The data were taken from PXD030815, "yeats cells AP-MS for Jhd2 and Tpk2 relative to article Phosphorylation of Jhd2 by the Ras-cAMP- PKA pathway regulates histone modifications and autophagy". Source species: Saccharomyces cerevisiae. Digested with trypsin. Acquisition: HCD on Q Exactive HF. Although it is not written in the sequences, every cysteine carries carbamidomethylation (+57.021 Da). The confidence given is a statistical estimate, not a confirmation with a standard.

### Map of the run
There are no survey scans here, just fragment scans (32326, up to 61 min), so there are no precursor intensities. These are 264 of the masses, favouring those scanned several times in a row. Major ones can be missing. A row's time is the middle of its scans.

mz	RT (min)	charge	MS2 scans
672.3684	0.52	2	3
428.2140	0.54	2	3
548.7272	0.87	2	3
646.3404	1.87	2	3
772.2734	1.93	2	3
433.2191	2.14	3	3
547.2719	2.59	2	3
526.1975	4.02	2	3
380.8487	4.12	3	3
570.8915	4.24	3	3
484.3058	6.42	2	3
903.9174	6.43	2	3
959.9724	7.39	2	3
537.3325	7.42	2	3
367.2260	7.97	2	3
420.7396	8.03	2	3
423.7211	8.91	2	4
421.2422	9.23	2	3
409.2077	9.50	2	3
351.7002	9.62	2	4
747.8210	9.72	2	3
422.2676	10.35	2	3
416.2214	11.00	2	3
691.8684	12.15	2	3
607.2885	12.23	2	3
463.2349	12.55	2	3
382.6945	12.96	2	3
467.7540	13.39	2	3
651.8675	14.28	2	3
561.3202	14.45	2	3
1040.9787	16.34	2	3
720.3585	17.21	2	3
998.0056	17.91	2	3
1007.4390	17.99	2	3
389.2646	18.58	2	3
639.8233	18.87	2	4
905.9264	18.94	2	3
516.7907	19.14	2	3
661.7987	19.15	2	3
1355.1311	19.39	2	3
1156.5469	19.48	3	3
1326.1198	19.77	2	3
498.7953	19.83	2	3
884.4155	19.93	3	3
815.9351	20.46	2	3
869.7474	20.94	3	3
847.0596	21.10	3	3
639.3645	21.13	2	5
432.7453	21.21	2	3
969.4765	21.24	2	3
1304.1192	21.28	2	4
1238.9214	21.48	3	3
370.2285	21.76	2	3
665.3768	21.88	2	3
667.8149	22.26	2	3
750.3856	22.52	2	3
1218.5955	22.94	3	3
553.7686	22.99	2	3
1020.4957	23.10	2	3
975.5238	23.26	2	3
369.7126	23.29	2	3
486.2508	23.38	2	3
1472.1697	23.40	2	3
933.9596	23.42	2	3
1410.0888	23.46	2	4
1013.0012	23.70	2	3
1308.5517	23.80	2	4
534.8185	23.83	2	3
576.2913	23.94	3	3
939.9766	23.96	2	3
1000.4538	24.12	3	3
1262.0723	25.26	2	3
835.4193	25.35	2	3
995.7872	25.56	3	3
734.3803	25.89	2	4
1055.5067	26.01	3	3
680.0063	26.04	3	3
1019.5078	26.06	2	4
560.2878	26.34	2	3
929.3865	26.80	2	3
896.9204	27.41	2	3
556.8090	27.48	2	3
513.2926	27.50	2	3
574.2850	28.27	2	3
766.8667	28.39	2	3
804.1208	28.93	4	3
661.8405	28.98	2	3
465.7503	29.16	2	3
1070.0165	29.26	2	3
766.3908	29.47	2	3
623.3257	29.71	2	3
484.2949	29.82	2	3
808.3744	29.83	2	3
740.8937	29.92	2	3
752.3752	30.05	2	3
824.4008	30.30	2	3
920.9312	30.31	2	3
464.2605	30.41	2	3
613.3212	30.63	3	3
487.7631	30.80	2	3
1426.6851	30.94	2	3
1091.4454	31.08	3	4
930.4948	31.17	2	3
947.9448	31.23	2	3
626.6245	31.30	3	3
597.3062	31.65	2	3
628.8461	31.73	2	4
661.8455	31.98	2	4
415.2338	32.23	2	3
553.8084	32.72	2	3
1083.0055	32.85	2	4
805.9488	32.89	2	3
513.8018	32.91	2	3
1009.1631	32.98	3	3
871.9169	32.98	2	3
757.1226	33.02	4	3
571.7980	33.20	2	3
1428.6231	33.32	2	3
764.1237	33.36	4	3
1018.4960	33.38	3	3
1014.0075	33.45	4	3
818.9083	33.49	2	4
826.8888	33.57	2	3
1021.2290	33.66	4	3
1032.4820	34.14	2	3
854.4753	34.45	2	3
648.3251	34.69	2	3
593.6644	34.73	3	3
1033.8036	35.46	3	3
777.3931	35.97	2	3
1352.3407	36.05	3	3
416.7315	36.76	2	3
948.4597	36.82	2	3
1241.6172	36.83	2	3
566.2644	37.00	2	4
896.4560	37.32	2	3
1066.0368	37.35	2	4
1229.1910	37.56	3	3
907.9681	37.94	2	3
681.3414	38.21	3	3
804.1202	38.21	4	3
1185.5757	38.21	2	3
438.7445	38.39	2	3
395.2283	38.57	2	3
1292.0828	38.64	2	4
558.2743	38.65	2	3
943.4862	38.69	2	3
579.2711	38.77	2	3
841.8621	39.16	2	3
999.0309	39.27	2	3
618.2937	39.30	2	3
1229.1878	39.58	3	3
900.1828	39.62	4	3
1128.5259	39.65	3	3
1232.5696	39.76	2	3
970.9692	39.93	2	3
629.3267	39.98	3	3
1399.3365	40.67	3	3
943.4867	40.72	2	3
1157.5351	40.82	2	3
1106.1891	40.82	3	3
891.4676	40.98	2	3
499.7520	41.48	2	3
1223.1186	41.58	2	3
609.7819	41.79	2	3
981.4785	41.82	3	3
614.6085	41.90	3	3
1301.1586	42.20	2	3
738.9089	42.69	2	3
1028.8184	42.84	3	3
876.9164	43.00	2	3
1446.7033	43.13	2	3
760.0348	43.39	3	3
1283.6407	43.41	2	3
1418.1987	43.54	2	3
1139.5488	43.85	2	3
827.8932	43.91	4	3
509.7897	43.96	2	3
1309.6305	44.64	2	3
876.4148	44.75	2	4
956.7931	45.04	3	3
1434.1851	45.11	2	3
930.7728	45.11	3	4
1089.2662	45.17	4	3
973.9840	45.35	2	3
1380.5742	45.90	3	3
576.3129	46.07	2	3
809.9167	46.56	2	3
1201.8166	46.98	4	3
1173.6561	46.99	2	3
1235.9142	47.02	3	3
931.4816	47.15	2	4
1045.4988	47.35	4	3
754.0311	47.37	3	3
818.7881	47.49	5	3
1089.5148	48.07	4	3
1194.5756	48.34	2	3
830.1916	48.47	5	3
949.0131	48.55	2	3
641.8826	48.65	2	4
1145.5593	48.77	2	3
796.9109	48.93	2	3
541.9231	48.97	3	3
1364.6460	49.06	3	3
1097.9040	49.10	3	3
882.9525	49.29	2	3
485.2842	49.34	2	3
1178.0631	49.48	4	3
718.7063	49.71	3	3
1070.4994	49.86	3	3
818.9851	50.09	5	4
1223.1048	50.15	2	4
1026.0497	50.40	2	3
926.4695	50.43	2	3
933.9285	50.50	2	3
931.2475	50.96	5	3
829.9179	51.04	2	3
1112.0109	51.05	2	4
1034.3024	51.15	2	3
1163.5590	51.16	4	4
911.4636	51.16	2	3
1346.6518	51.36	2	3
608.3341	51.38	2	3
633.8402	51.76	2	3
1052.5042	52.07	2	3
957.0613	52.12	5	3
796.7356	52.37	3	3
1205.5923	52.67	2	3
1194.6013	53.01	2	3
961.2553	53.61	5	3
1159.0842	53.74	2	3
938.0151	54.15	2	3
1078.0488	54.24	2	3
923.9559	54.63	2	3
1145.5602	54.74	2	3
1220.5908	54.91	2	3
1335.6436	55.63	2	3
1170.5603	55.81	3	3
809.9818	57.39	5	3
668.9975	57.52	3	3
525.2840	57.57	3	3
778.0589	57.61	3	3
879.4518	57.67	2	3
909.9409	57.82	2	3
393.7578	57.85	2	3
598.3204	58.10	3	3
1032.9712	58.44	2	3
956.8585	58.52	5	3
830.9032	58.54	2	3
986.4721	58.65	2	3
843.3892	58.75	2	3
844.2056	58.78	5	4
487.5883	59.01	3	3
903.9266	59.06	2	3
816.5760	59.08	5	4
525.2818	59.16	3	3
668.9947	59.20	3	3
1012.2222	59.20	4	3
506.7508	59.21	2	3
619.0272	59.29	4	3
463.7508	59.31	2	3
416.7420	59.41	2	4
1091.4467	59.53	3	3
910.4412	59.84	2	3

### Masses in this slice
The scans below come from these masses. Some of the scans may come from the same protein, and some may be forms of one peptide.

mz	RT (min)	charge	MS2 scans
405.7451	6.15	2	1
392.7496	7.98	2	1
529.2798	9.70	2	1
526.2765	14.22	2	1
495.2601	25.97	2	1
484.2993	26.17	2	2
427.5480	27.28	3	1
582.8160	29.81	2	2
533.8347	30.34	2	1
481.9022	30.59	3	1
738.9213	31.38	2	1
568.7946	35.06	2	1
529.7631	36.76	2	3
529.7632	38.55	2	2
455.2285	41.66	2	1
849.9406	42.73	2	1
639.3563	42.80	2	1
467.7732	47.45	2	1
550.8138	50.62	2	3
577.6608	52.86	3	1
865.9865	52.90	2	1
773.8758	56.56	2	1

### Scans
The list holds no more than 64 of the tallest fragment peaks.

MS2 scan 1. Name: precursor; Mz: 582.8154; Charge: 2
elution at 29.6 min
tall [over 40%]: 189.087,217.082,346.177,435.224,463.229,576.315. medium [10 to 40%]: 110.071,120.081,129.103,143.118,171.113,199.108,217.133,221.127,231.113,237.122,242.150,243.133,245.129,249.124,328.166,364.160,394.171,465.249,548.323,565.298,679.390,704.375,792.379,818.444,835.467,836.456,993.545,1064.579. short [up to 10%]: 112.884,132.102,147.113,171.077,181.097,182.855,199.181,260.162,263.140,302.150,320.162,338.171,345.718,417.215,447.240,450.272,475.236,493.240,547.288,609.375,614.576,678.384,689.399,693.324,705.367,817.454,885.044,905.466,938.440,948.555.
Peaks accounted for: y(1) at 132.102 | y(2) at 260.162 | y(5) at 609.375 | y(7) at 835.467 | y(8) at 948.555 | b(2) at 217.082 | b(6) at 693.324 | b(7) at 792.379 | b(8) at 905.466 | y(2)-H2O at 242.150 | y(2)-NH3 at 243.133 | y(7)-H2O at 817.454 | y(7)-NH3 at 818.444 | a(2) at 189.087 | int PEH at 364.160 | int PEHV at 463.229 | int PEHVI at 576.315 | int PEHVIQ at 704.375 | imm H at 110.071
Possible peptides: {"SEIPEHVIQL": "very high"}

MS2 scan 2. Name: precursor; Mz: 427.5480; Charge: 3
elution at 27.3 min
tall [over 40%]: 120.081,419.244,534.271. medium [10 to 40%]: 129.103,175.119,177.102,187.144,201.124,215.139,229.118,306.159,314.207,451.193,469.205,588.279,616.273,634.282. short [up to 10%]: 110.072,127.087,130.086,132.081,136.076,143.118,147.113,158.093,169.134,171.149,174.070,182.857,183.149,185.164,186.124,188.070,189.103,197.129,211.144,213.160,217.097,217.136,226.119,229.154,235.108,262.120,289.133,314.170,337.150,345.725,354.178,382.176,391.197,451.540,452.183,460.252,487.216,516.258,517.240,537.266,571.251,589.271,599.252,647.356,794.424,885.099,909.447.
Peaks accounted for: y(1) at 175.119 | y(2) at 306.159 | y(3) at 419.244 | y(4) at 534.271 | y(5) at 647.356 | y(6) at 794.424 | y(7) at 909.447 | b(4) at 487.216 | b(5) at 634.282 | y(1)-NH3 at 158.093 | y(2)-NH3 at 289.133 | y(4)-H2O at 516.258 | y(4)-NH3 at 517.240 | b(3)-H2O at 354.178 | b(4)-H2O at 469.205 | b(4)-H2O(2+) at 235.108 | b(5)-H2O at 616.273 | int ID-CO at 201.124 | int ID at 229.118 | int KDF at 391.197 | imm F at 120.081
Possible peptides: {"ENKDFIDLMR": "very high"}

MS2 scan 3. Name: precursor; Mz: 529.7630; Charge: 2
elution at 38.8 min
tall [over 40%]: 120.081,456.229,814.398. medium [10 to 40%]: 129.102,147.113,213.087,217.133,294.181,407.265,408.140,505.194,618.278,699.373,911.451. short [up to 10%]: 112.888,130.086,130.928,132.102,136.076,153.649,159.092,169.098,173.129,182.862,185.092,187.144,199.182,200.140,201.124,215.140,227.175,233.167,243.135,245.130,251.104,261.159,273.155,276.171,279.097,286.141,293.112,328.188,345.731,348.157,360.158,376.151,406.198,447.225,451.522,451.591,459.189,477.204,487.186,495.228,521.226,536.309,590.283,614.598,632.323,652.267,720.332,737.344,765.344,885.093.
Peaks accounted for: y(1) at 147.113 | y(2) at 294.181 | y(3) at 407.265 | y(4) at 536.309 | y(5) at 699.373 | y(6) at 814.398 | y(7) at 911.451 | y(7)(2+) at 456.229 | b(2) at 245.130 | b(3) at 360.158 | b(5) at 652.267 | b(6) at 765.344 | y(1)-H2O at 129.102 | y(1)-NH3 at 130.086 | y(2)-H2O at 276.171 | y(7)-H2O(2+) at 447.225 | a(2) at 217.133 | int PD-CO at 185.092 | int PD at 213.087 | int EL-CO at 215.140 | int LF-CO at 233.167 | int EL at 243.135 | int DY-CO at 251.104 | int LF at 261.159 | int DY at 279.097 | int YE at 293.112 | int PDY at 376.151 | int YEL at 406.198 | int DYE at 408.140 | int PDYE at 505.194 | int DYEL at 521.226 | int PDYEL at 618.278 | imm F at 120.081 | imm Y at 136.076
Possible peptides: {"FPDYELFK": "very high"}

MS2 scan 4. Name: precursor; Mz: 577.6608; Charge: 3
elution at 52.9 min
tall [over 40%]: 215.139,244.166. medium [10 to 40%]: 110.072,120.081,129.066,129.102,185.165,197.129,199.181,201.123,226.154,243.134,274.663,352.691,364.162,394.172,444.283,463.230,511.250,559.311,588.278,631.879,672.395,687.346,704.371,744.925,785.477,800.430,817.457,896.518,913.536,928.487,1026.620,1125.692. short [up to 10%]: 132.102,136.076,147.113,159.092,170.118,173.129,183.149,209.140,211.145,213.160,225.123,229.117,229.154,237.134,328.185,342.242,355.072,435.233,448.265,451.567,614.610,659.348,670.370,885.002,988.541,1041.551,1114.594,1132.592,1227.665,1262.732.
Peaks accounted for: y(1) at 147.113 | y(2) at 244.166 | y(4) at 444.283 | y(5) at 559.311 | y(6) at 672.395 | y(7) at 785.477 | y(8) at 913.536 | y(9) at 1026.620 | y(10) at 1125.692 | y(11)(2+) at 631.879 | y(13)(2+) at 744.925 | b(2) at 243.134 | y(1)-H2O at 129.102 | y(2)-H2O at 226.154 | y(6)-NH3(2+) at 328.185 | y(8)-NH3 at 896.518 | y(8)-H2O(2+) at 448.265 | b(2)-H2O at 225.123 | b(5)-H2O at 588.278 | b(6)-H2O at 687.346 | b(7)-H2O at 800.430 | b(8)-H2O at 928.487 | a(2) at 215.139 | int SL-CO at 173.129 | int IP-CO at 183.149 | int VI-CO at 185.165 | int SL at 201.123 | int HV-CO at 209.140 | int IP at 211.145 | int VI at 213.160 | int LD at 229.117 | int HV at 237.134 | int PEH at 364.162 | int PEHV at 463.230 | int PEHVIQ at 704.371 | imm H at 110.072
Possible peptides: {"EIPEHVIQLLDSLPK": "very high"}

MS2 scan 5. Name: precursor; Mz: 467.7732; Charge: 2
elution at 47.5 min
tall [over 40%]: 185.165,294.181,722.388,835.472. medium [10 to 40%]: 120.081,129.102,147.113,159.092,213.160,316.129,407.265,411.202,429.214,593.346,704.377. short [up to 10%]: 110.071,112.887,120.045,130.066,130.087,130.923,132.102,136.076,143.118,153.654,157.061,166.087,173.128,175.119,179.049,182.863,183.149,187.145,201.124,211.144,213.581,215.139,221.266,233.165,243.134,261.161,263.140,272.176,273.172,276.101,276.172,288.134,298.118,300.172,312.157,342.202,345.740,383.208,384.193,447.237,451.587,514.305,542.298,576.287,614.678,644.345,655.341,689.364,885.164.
Peaks accounted for: y(1) at 147.113 | y(2) at 294.181 | y(3) at 407.265 | y(4) at 593.346 | y(5) at 722.388 | y(6) at 835.472 | b(2) at 213.160 | b(3) at 342.202 | y(1)-H2O at 129.102 | y(1)-NH3 at 130.087 | y(2)-H2O at 276.172 | y(5)-H2O at 704.377 | a(2) at 185.165 | int LE-CO at 215.139 | int LF-CO at 233.165 | int LE at 243.134 | int LF at 261.161 | int WL-CO at 272.176 | int EW-CO at 288.134 | int EW-H2O at 298.118 | int WL at 300.172 | int EW at 316.129 | int LEW-H2O at 411.202 | int LEW at 429.214 | int WLF at 447.237 | int LEWL at 542.298 | imm F at 120.081 | imm W at 159.092
Possible peptides: {"VLEWLFK": "very high"}

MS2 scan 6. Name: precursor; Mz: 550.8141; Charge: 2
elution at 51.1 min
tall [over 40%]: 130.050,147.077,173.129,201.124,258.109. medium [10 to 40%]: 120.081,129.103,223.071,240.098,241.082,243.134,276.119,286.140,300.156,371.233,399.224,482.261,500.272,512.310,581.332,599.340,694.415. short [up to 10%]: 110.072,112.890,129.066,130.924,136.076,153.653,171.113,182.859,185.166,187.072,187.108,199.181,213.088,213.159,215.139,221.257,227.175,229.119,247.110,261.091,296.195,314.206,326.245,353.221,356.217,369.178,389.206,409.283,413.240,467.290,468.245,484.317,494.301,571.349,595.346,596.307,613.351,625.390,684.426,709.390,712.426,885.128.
Peaks accounted for: y(1) at 147.077 | y(2) at 276.119 | y(3) at 389.206 | b(2) at 201.124 | b(3) at 314.206 | b(4) at 371.233 | b(5) at 500.272 | b(6) at 599.340 | b(7) at 712.426 | y(1)-H2O at 129.066 | y(1)-NH3 at 130.050 | y(2)-H2O at 258.109 | b(3)-H2O at 296.195 | b(4)-H2O at 353.221 | b(5)-H2O at 482.261 | b(6)-H2O at 581.332 | b(7)-H2O at 694.415 | a(2) at 173.129 | a(6) at 571.349 | a(7) at 684.426 | int IG at 171.113 | int VI-CO at 185.166 | int GE at 187.072 | int LL-CO at 199.181 | int VI at 213.159 | int LE-CO at 215.139 | int LL at 227.175 | int EV at 229.119 | int LE at 243.134 | int GEV at 286.140 | int IGE at 300.156 | int VLL at 326.245 | int LLE at 356.217 | int VIGE at 399.224
Possible peptides: {"TVIGEVLLEQ": "very high"}

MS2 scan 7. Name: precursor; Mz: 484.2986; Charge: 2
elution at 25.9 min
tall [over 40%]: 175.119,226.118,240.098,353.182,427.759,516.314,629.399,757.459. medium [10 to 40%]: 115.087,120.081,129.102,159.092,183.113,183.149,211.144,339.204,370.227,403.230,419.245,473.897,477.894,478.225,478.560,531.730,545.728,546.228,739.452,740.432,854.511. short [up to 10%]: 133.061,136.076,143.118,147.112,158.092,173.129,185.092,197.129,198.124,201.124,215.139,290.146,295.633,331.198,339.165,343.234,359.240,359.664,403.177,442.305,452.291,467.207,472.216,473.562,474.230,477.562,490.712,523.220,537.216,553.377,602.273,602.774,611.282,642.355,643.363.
Peaks accounted for: y(1) at 175.119 | y(2) at 290.146 | y(3) at 403.230 | y(4) at 516.314 | y(5) at 629.399 | y(6) at 757.459 | y(7) at 854.511 | y(7)(2+) at 427.759 | b(2) at 211.144 | b(3) at 339.204 | b(4) at 452.291 | y(1)-NH3 at 158.092 | y(6)-H2O at 739.452 | y(6)-NH3 at 740.432 | y(6)-H2O(2+) at 370.227 | y(7)-NH3(2+) at 419.245 | a(2) at 183.149 | int PQ-CO at 198.124 | int PQ at 226.118
Possible peptides: {"LPQLIIDR": "very high"}

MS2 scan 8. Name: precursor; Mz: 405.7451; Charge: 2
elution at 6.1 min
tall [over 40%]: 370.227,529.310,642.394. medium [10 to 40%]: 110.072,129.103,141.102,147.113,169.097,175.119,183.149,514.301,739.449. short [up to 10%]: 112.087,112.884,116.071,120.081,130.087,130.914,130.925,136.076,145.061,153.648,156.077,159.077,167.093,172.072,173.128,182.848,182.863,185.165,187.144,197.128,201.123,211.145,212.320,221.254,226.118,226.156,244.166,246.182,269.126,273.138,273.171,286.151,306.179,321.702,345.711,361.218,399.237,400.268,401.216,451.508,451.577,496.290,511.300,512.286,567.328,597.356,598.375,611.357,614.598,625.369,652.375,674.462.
Peaks accounted for: y(1) at 147.113 | y(2) at 244.166 | y(3) at 400.268 | y(4) at 529.310 | y(5) at 642.394 | y(5)(2+) at 321.702 | y(6) at 739.449 | y(6)(2+) at 370.227 | b(2) at 169.097 | b(5) at 567.328 | y(1)-H2O at 129.103 | y(1)-NH3 at 130.087 | y(2)-H2O at 226.156 | y(4)-H2O at 511.300 | y(4)-NH3 at 512.286 | y(5)-NH3 at 625.369 | y(6)-H2O(2+) at 361.218 | a(2) at 141.102 | int PI-CO at 183.149 | int PI at 211.145 | int ER at 286.151 | int IER at 399.237 | int PIER at 496.290 | imm R-NH3 at 112.087
Possible peptides: {"APIERPK": "very high"}

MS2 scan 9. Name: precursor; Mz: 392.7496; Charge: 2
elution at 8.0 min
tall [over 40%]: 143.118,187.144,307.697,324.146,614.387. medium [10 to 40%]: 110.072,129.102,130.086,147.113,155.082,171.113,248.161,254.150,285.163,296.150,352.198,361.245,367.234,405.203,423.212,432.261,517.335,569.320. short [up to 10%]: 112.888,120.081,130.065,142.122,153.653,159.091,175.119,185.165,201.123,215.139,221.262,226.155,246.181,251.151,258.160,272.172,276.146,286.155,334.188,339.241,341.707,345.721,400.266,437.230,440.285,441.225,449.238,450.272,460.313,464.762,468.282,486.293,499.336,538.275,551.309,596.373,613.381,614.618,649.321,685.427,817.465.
Peaks accounted for: y(1) at 147.113 | y(2) at 248.161 | y(3) at 361.245 | y(4) at 460.313 | y(5) at 517.335 | y(6) at 614.387 | y(6)(2+) at 307.697 | y(7) at 685.427 | b(2) at 171.113 | y(1)-H2O at 129.102 | y(1)-NH3 at 130.086 | y(6)-H2O at 596.373 | a(2) at 143.118 | int PGV at 254.150 | int PGVL at 367.234 | int PGVLT at 468.282
Possible peptides: {"VAPGVLTK": "very high"}

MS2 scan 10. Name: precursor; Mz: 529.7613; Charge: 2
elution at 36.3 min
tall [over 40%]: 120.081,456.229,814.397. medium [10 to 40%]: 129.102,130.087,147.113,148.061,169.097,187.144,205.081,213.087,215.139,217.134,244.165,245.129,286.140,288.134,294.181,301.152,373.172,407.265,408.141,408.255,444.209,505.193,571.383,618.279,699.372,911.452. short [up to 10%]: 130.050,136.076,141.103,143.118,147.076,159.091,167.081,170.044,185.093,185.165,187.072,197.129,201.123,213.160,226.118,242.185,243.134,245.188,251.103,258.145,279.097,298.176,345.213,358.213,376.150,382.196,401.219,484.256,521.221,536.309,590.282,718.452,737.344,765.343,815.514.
Same precursor as scan 3, but 3 min earlier. Recurring here: that scan's y(1), y(2), y(3), y(4), y(5), y(6), y(7) and y(7)(2+).
Peaks accounted for: y(1) at 147.113 | y(2) at 294.181 | y(3) at 407.265 | y(4) at 536.309 | y(5) at 699.372 | y(6) at 814.397 | y(7) at 911.452 | y(7)(2+) at 456.229 | b(2) at 245.129 | b(6) at 765.343 | y(1)-H2O at 129.102 | y(1)-NH3 at 130.087 | a(2) at 217.134 | int PD-CO at 185.093 | int PD at 213.087 | int EL-CO at 215.139 | int EL at 243.134 | int DY-CO at 251.103 | int DY at 279.097 | int PDY at 376.150 | int DYE at 408.141 | int PDYE at 505.193 | int DYEL at 521.221 | int PDYEL at 618.279 | imm F at 120.081 | imm Y at 136.076
Possible peptides: {"FPDYELFK": "very high"}

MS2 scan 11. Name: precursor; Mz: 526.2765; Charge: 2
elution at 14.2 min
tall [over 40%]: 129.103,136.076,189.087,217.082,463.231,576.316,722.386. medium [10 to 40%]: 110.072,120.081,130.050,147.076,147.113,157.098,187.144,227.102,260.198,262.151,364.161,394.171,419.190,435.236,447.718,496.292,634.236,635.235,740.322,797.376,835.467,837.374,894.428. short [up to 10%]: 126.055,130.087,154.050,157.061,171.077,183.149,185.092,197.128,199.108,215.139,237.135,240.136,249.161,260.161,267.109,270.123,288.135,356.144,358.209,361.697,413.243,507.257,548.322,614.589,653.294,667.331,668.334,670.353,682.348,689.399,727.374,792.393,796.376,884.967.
Compared with scan 1, this peptide measures about 113.08 Da lighter. Recurring here: that scan's b(2) and b(7). Moved by the same mass: that scan's y(5) to 496.292 (y(4) here), y(7) to 722.386 (y(6) here), y(8) to 835.467 (y(7) here).
Peaks accounted for: y(1) at 147.076 | y(2) at 260.161 | y(4) at 496.292 | y(6) at 722.386 | y(6)(2+) at 361.697 | y(7) at 835.467 | b(2) at 217.082 | b(7) at 792.393 | y(1)-NH3 at 130.050 | y(4)-NH3(2+) at 240.136 | a(2) at 189.087 | int PEH at 364.161 | int PEHV at 463.231 | int PEHVI at 576.316 | imm H at 110.072
Possible peptides: {"SEIPEHVIQ": "high"}

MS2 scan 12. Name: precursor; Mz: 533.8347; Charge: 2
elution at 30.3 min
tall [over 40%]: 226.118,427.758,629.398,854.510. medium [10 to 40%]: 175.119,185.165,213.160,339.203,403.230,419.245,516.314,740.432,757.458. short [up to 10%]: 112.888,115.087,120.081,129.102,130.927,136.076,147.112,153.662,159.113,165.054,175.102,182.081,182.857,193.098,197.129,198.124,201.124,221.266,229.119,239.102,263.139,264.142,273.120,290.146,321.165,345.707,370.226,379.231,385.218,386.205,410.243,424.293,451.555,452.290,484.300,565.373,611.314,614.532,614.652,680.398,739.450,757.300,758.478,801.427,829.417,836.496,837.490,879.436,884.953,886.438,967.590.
Relative to scan 7, this peptide measures about 99.07 Da heavier. The peaks in common include scan 7's y(1), y(2), y(3), y(4), y(5), y(6), y(7) and y(7)(2+).
Peaks accounted for: y(1) at 175.119 | y(2) at 290.146 | y(3) at 403.230 | y(4) at 516.314 | y(5) at 629.398 | y(6) at 757.458 | y(6)(2+) at 379.231 | y(7) at 854.510 | y(7)(2+) at 427.758 | y(8) at 967.590 | y(8)(2+) at 484.300 | b(2) at 213.160 | y(2)-NH3 at 273.120 | y(3)-H2O at 385.218 | y(3)-NH3 at 386.205 | y(6)-H2O at 739.450 | y(6)-NH3 at 740.432 | y(6)-H2O(2+) at 370.226 | y(7)-H2O at 836.496 | y(7)-NH3 at 837.490 | y(7)-NH3(2+) at 419.245 | a(2) at 185.165 | int PQ-CO at 198.124 | int ID-CO at 201.124 | int PQ at 226.118 | int ID at 229.119 | int LPQ at 339.203 | int LPQL at 452.290 | int PQLII at 565.373 | int PQLIID at 680.398
Possible peptides: {"VLPQLIIDR": "very high"}

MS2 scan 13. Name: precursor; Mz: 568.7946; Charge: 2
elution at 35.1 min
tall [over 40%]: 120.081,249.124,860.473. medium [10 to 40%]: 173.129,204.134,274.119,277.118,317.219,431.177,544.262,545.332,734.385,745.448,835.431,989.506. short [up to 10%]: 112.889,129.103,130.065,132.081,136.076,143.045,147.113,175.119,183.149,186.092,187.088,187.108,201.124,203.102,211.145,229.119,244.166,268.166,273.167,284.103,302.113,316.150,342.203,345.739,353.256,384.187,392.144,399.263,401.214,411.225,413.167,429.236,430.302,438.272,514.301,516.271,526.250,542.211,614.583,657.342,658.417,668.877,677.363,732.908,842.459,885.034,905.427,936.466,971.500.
Peaks accounted for: y(1) at 147.113 | y(2) at 204.134 | y(3) at 317.219 | y(4) at 430.302 | y(5) at 545.332 | y(5)(2+) at 273.167 | y(6) at 658.417 | y(7) at 745.448 | y(8) at 860.473 | y(9) at 989.506 | b(2) at 277.118 | b(3) at 392.144 | y(1)-H2O at 129.103 | y(2)-NH3 at 187.108 | y(8)-H2O at 842.459 | y(9)-H2O at 971.500 | a(2) at 249.124 | int SL-CO at 173.129 | int SL at 201.124 | int LD at 229.119 | int DSL at 316.150 | int LDL at 342.203 | int SLDL at 429.236 | int DSLD at 431.177 | imm F at 120.081
Possible peptides: {"FEDSLDLLGK": "very high"}

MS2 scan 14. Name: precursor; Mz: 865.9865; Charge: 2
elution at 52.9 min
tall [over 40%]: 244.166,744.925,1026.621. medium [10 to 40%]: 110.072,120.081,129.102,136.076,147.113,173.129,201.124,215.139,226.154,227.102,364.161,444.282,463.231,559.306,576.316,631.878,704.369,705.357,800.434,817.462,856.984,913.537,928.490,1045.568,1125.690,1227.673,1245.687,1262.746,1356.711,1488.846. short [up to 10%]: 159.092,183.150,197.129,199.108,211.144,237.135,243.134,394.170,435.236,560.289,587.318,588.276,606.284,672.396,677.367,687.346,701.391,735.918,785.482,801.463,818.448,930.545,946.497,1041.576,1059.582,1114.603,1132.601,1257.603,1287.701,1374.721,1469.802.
Same neutral mass as scan 4, at another charge and at about the same time. The peaks in common include scan 4's y(5), y(6), y(7), y(8), y(9), y(10), y(11)(2+) and y(13)(2+).
Peaks accounted for: y(1) at 147.113 | y(2) at 244.166 | y(4) at 444.282 | y(5) at 559.306 | y(6) at 672.396 | y(7) at 785.482 | y(8) at 913.537 | y(9) at 1026.621 | y(10) at 1125.690 | y(11) at 1262.746 | y(11)(2+) at 631.878 | y(13) at 1488.846 | y(13)(2+) at 744.925 | y(14)(2+) at 801.463 | b(2) at 243.134 | b(5) at 606.284 | b(6) at 705.357 | b(7) at 818.448 | b(8) at 946.497 | b(9) at 1059.582 | b(11) at 1287.701 | b(12) at 1374.721 | y(1)-H2O at 129.102 | y(2)-H2O at 226.154 | y(13)-H2O(2+) at 735.918 | b(5)-H2O at 588.276 | b(6)-H2O at 687.346 | b(7)-H2O at 800.434 | b(8)-H2O at 928.490 | b(9)-H2O at 1041.576 | b(12)-H2O at 1356.711 | b(13)-H2O at 1469.802 | a(2) at 215.139 | a(6) at 677.367 | prec-H2O(2+) at 856.984 | int SL-CO at 173.129 | int IP-CO at 183.150 | int PE-CO at 199.108 | int SL at 201.124 | int IP at 211.144 | int PE at 227.102 | int HV at 237.135 | int PEH at 364.161 | int PEHV at 463.231 | int PEHVI at 576.316 | int PEHVIQ at 704.369 | imm H at 110.072
Possible peptides: {"EIPEHVIQLLDSLPK": "very high"}

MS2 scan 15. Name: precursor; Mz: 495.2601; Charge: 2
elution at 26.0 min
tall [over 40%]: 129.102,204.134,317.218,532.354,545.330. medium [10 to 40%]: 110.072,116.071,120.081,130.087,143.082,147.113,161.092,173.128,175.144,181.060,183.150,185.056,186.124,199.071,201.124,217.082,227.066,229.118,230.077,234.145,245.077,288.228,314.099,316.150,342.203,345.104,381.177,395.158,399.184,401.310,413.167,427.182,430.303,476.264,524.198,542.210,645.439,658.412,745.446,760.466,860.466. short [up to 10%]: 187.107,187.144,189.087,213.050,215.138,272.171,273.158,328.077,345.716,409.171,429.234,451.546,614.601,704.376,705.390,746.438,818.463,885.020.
Relative to scan 13, this peptide measures about 147.07 Da lighter. The peaks in common include that scan's y(1), y(2), y(3), y(4), y(5), y(6), y(7) and y(8). Moved by the same mass: scan 13's b(3) to 245.077 (b(2) here).
Peaks accounted for: y(1) at 147.113 | y(2) at 204.134 | y(3) at 317.218 | y(4) at 430.303 | y(5) at 545.330 | y(6) at 658.412 | y(7) at 745.446 | y(8) at 860.466 | b(2) at 245.077 | y(1)-H2O at 129.102 | y(1)-NH3 at 130.087 | y(2)-H2O at 186.124 | y(2)-NH3 at 187.107 | b(2)-H2O at 227.066 | b(3)-H2O at 314.099 | b(4)-H2O at 427.182 | b(5)-H2O at 542.210 | a(2) at 217.082 | int SL-CO at 173.128 | int SL at 201.124 | int LD at 229.118 | int DSL at 316.150 | int LDL at 342.203 | int SLDL at 429.234
Possible peptides: {"EDSLDLLGK": "very high"}

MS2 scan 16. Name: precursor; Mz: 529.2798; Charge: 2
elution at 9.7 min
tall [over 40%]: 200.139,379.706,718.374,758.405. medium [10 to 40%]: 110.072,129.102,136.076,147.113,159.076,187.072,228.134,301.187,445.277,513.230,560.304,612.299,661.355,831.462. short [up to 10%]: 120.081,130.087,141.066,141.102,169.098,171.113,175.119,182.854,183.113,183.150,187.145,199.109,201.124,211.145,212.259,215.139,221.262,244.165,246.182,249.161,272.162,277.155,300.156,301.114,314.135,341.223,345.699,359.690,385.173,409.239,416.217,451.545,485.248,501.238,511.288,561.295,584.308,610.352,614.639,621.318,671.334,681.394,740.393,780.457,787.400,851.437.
Peaks accounted for: y(1) at 147.113 | y(2) at 246.182 | y(4) at 445.277 | y(5) at 560.304 | y(6) at 661.355 | y(7) at 758.405 | y(7)(2+) at 379.706 | b(2) at 187.072 | b(3) at 300.156 | y(1)-H2O at 129.102 | y(1)-NH3 at 130.087 | y(7)-H2O at 740.393 | a(2) at 159.076 | a(3) at 272.162 | int PT-CO at 171.113 | int IP-CO at 183.150 | int PT at 199.109 | int QV-CO at 200.139 | int IP at 211.145 | int QV at 228.134 | int PTD at 314.135 | int PTDA at 385.173 | int PTDAQ at 513.230 | int PTDAQV at 612.299
Possible peptides: {"GEIPTDAQVK": "very high"}

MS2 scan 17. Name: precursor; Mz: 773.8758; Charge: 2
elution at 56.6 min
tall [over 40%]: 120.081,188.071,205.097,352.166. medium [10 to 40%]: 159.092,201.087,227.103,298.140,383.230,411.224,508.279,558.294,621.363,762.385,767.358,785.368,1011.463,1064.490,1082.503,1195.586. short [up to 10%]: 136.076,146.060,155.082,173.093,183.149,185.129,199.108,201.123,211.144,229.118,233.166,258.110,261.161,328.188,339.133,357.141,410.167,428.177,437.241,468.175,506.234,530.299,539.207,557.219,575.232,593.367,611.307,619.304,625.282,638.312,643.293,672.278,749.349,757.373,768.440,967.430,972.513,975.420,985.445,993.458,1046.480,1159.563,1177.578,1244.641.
Peaks accounted for: y(1) at 205.097 | y(2) at 352.166 | y(6) at 762.385 | y(8) at 972.513 | b(2) at 201.087 | b(3) at 258.110 | b(6) at 575.232 | b(7) at 672.278 | b(8) at 785.368 | b(10) at 1011.463 | b(11) at 1082.503 | b(12) at 1195.586 | b(5)-H2O at 428.177 | b(6)-H2O at 557.219 | b(8)-H2O at 767.358 | b(10)-H2O at 993.458 | b(11)-H2O at 1064.490 | b(12)-H2O at 1177.578 | a(2) at 173.093 | a(8) at 757.373 | int PL-CO at 183.149 | int AL at 185.129 | int EP-CO at 199.108 | int PL at 211.144 | int EP at 227.103 | int LF-CO at 233.166 | int LF at 261.161 | int PEA at 298.140 | int LPEA at 411.224 | int EPLP at 437.241 | int PLPEA at 508.279 | int PEALF at 558.294 | int PLPEAL at 621.363 | imm F at 120.081 | imm W at 159.092
Possible peptides: {"AEGSTEPLPEALFW": "very high"}

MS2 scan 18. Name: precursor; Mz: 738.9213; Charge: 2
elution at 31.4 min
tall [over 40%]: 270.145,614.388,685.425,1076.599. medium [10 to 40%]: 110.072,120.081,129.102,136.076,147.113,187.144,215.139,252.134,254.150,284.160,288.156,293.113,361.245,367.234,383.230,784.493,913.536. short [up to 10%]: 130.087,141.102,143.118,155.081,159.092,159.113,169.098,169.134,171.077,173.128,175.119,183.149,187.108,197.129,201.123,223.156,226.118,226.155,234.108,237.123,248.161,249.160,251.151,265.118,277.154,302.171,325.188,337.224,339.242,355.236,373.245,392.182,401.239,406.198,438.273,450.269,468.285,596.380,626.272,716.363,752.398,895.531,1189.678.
Against scan 9, the neutral mass is about 692.34 Da heavier. Recurring here: that scan's y(1), y(2), y(3), y(6) and y(7).
Peaks accounted for: y(1) at 147.113 | y(2) at 248.161 | y(3) at 361.245 | y(6) at 614.388 | y(7) at 685.425 | y(8) at 784.493 | y(9) at 913.536 | y(10) at 1076.599 | y(11) at 1189.678 | b(2) at 187.108 | b(3) at 288.156 | b(4) at 401.239 | y(1)-H2O at 129.102 | y(1)-NH3 at 130.087 | y(6)-H2O at 596.380 | y(9)-H2O at 895.531 | b(2)-H2O at 169.098 | b(3)-H2O at 270.145 | b(4)-H2O at 383.230 | a(2) at 159.113 | a(4) at 373.245 | int PG at 155.081 | int TI-CO at 187.144 | int TI-H2O at 197.129 | int TI at 215.139 | int APG at 226.118 | int IY-CO at 249.160 | int PGV at 254.150 | int YE-CO at 265.118 | int IY at 277.154 | int STI-H2O at 284.160 | int YE at 293.113 | int STI at 302.171 | int VAPG at 325.188 | int PGVL at 367.234 | int YEV at 392.182 | int IYE at 406.198 | int PGVLT at 468.285 | imm Y at 136.076
Possible peptides: {"VSTIYEVAPGVLTK": "very high"}

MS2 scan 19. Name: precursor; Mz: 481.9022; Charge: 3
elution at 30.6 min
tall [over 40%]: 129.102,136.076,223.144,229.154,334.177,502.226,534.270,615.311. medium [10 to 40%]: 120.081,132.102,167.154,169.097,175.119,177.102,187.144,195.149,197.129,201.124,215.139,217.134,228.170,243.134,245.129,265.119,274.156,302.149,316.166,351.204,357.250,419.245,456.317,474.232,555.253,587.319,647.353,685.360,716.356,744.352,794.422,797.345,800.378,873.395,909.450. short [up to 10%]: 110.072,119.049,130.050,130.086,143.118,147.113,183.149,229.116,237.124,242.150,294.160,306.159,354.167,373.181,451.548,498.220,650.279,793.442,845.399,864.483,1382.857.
Relative to scan 2, the neutral mass is about 163.06 Da heavier. Recurring here: scan 2's y(1), y(2), y(3), y(4), y(5), y(6) and y(7). Moved by the same mass: scan 2's b(4) to 650.279 (b(5) here), b(5) to 797.345 (b(6) here).
Peaks accounted for: y(1) at 175.119 | y(2) at 306.159 | y(3) at 419.245 | y(4) at 534.270 | y(5) at 647.353 | y(6) at 794.422 | y(7) at 909.450 | b(5) at 650.279 | b(6) at 797.345 | a(2) at 265.119 | imm F at 120.081 | imm Y at 136.076
Possible peptides: {"YENKDFIDLMR": "very high"}

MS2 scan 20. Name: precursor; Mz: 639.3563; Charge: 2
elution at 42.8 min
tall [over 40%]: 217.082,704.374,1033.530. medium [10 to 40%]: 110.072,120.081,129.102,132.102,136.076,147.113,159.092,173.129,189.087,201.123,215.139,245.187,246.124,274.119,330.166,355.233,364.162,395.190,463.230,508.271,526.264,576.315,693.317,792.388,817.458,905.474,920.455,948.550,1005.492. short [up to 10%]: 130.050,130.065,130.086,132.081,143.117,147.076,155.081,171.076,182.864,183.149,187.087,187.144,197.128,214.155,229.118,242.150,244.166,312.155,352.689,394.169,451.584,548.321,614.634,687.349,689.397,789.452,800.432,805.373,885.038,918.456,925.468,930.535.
Against scan 1, this peptide measures about 113.08 Da heavier. The peaks in common include scan 1's b(2), b(6), b(7), b(8) and y(1). Shifted by that mass: scan 1's y(7) to 948.550 (y(8) here).
Peaks accounted for: y(1) at 132.102 | y(2) at 245.187 | y(8) at 948.550 | b(2) at 217.082 | b(3) at 330.166 | b(6) at 693.317 | b(7) at 792.388 | b(8) at 905.474 | b(9) at 1033.530 | y(3)-H2O at 355.233 | y(8)-H2O at 930.535 | b(3)-H2O at 312.155 | a(2) at 189.087 | int PEH at 364.162 | int PEHV at 463.230 | int PEHVI at 576.315 | int PEHVIQ at 704.374 | imm H at 110.072
Possible peptides: {"SEIPEHVIQLL": "very high"}

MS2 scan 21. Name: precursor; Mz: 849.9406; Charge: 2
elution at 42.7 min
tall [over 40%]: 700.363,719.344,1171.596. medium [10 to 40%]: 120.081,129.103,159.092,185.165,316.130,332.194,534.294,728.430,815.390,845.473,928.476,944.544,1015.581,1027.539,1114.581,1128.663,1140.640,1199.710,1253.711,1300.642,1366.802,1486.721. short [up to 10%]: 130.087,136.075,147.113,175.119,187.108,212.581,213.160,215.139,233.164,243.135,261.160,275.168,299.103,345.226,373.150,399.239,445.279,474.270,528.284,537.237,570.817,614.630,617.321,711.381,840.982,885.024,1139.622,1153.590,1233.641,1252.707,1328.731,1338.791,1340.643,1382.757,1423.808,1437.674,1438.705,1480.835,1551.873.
Peaks accounted for: y(1) at 175.119 | y(3) at 345.226 | y(4) at 474.270 | y(6) at 700.363 | y(7) at 815.390 | y(8) at 928.476 | y(9) at 1027.539 | y(10) at 1114.581 | y(11) at 1171.596 | y(12) at 1300.642 | y(13) at 1486.721 | b(2) at 213.160 | b(3) at 399.239 | b(4) at 528.284 | y(11)-H2O at 1153.590 | a(2) at 185.165 | int SV at 187.108 | int WE at 316.130 | int WEG at 373.150 | imm W at 159.092
Possible peptides: {"LVWEGSVLDPEEGIR": "very high"}

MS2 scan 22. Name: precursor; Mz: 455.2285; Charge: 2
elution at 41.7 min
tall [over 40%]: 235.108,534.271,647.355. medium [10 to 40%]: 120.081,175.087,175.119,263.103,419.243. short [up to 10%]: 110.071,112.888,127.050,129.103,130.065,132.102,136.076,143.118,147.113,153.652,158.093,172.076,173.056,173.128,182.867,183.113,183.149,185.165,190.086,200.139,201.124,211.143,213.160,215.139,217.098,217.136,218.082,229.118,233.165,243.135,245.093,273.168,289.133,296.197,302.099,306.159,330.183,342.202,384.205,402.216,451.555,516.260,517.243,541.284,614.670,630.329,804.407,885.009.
Against scan 2, the neutral mass is about 371.18 Da lighter. The peaks in common include scan 2's y(1), y(2), y(3), y(4) and y(5). Moved by the same mass: scan 2's b(5) to 263.103 (b(2) here).
Peaks accounted for: y(1) at 175.119 | y(2) at 306.159 | y(3) at 419.243 | y(4) at 534.271 | y(5) at 647.355 | b(2) at 263.103 | y(1)-NH3 at 158.093 | y(2)-NH3 at 289.133 | y(3)-NH3 at 402.216 | y(4)-H2O at 516.260 | y(4)-NH3 at 517.243 | y(5)-NH3 at 630.329 | b(2)-H2O at 245.093 | a(2) at 235.108 | int ID-CO at 201.124 | int ID at 229.118 | int IDL at 342.202 | imm F at 120.081
Possible peptides: {"DFIDLMR": "very high"}

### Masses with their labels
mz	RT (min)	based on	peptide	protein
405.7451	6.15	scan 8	APIERPK	CIT1
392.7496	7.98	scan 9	VAPGVLTK	CIT1
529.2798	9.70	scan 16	GEIPTDAQVK	CIT1
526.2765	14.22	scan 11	SEIPEHVIQ	CIT1
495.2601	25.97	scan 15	EDSLDLLGK	CIT1 (or a close relative)
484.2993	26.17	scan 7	LPQLIIDR	CIT1
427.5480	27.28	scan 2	ENKDFIDLMR	CIT1
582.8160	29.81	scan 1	SEIPEHVIQL	CIT1
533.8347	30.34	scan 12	VLPQLIIDR	CIT1
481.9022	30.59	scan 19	YENKDFIDLMR	CIT1
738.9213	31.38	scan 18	VSTIYEVAPGVLTK	CIT1
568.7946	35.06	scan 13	FEDSLDLLGK	CIT1 (or a close relative)
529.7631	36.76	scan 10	FPDYELFK	CIT1 (or a close relative)
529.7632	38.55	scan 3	FPDYELFK	CIT1 (or a close relative)
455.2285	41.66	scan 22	DFIDLMR	CIT1
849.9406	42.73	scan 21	LVWEGSVLDPEEGIR	CIT1
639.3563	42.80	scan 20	SEIPEHVIQLL	CIT1
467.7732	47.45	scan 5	VLEWLFK	CIT1
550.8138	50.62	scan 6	TVIGEVLLEQ	CIT1
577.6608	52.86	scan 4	EIPEHVIQLLDSLPK	CIT1
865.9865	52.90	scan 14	EIPEHVIQLLDSLPK	CIT1
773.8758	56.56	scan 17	AEGSTEPLPEALFW	CIT1

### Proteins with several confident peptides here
- Scans 1, 2, 3, 4, 5, 6, 7, 8, 9, 10, 11, 12, 13, 14, 15, 16, 17, 18, 19, 20, 21 and 22: 20 peptides of Citrate synthase, mitochondrial (CIT1, P00890). These scans cover residues 70-79, 90-104, 120-133, 138-147, 157-172, 211-220, 257-267, 319-325, 379-386, 388-401, 443-451 and 455-461 of its 479 residues. 3 of the peptides could also come from a close relative.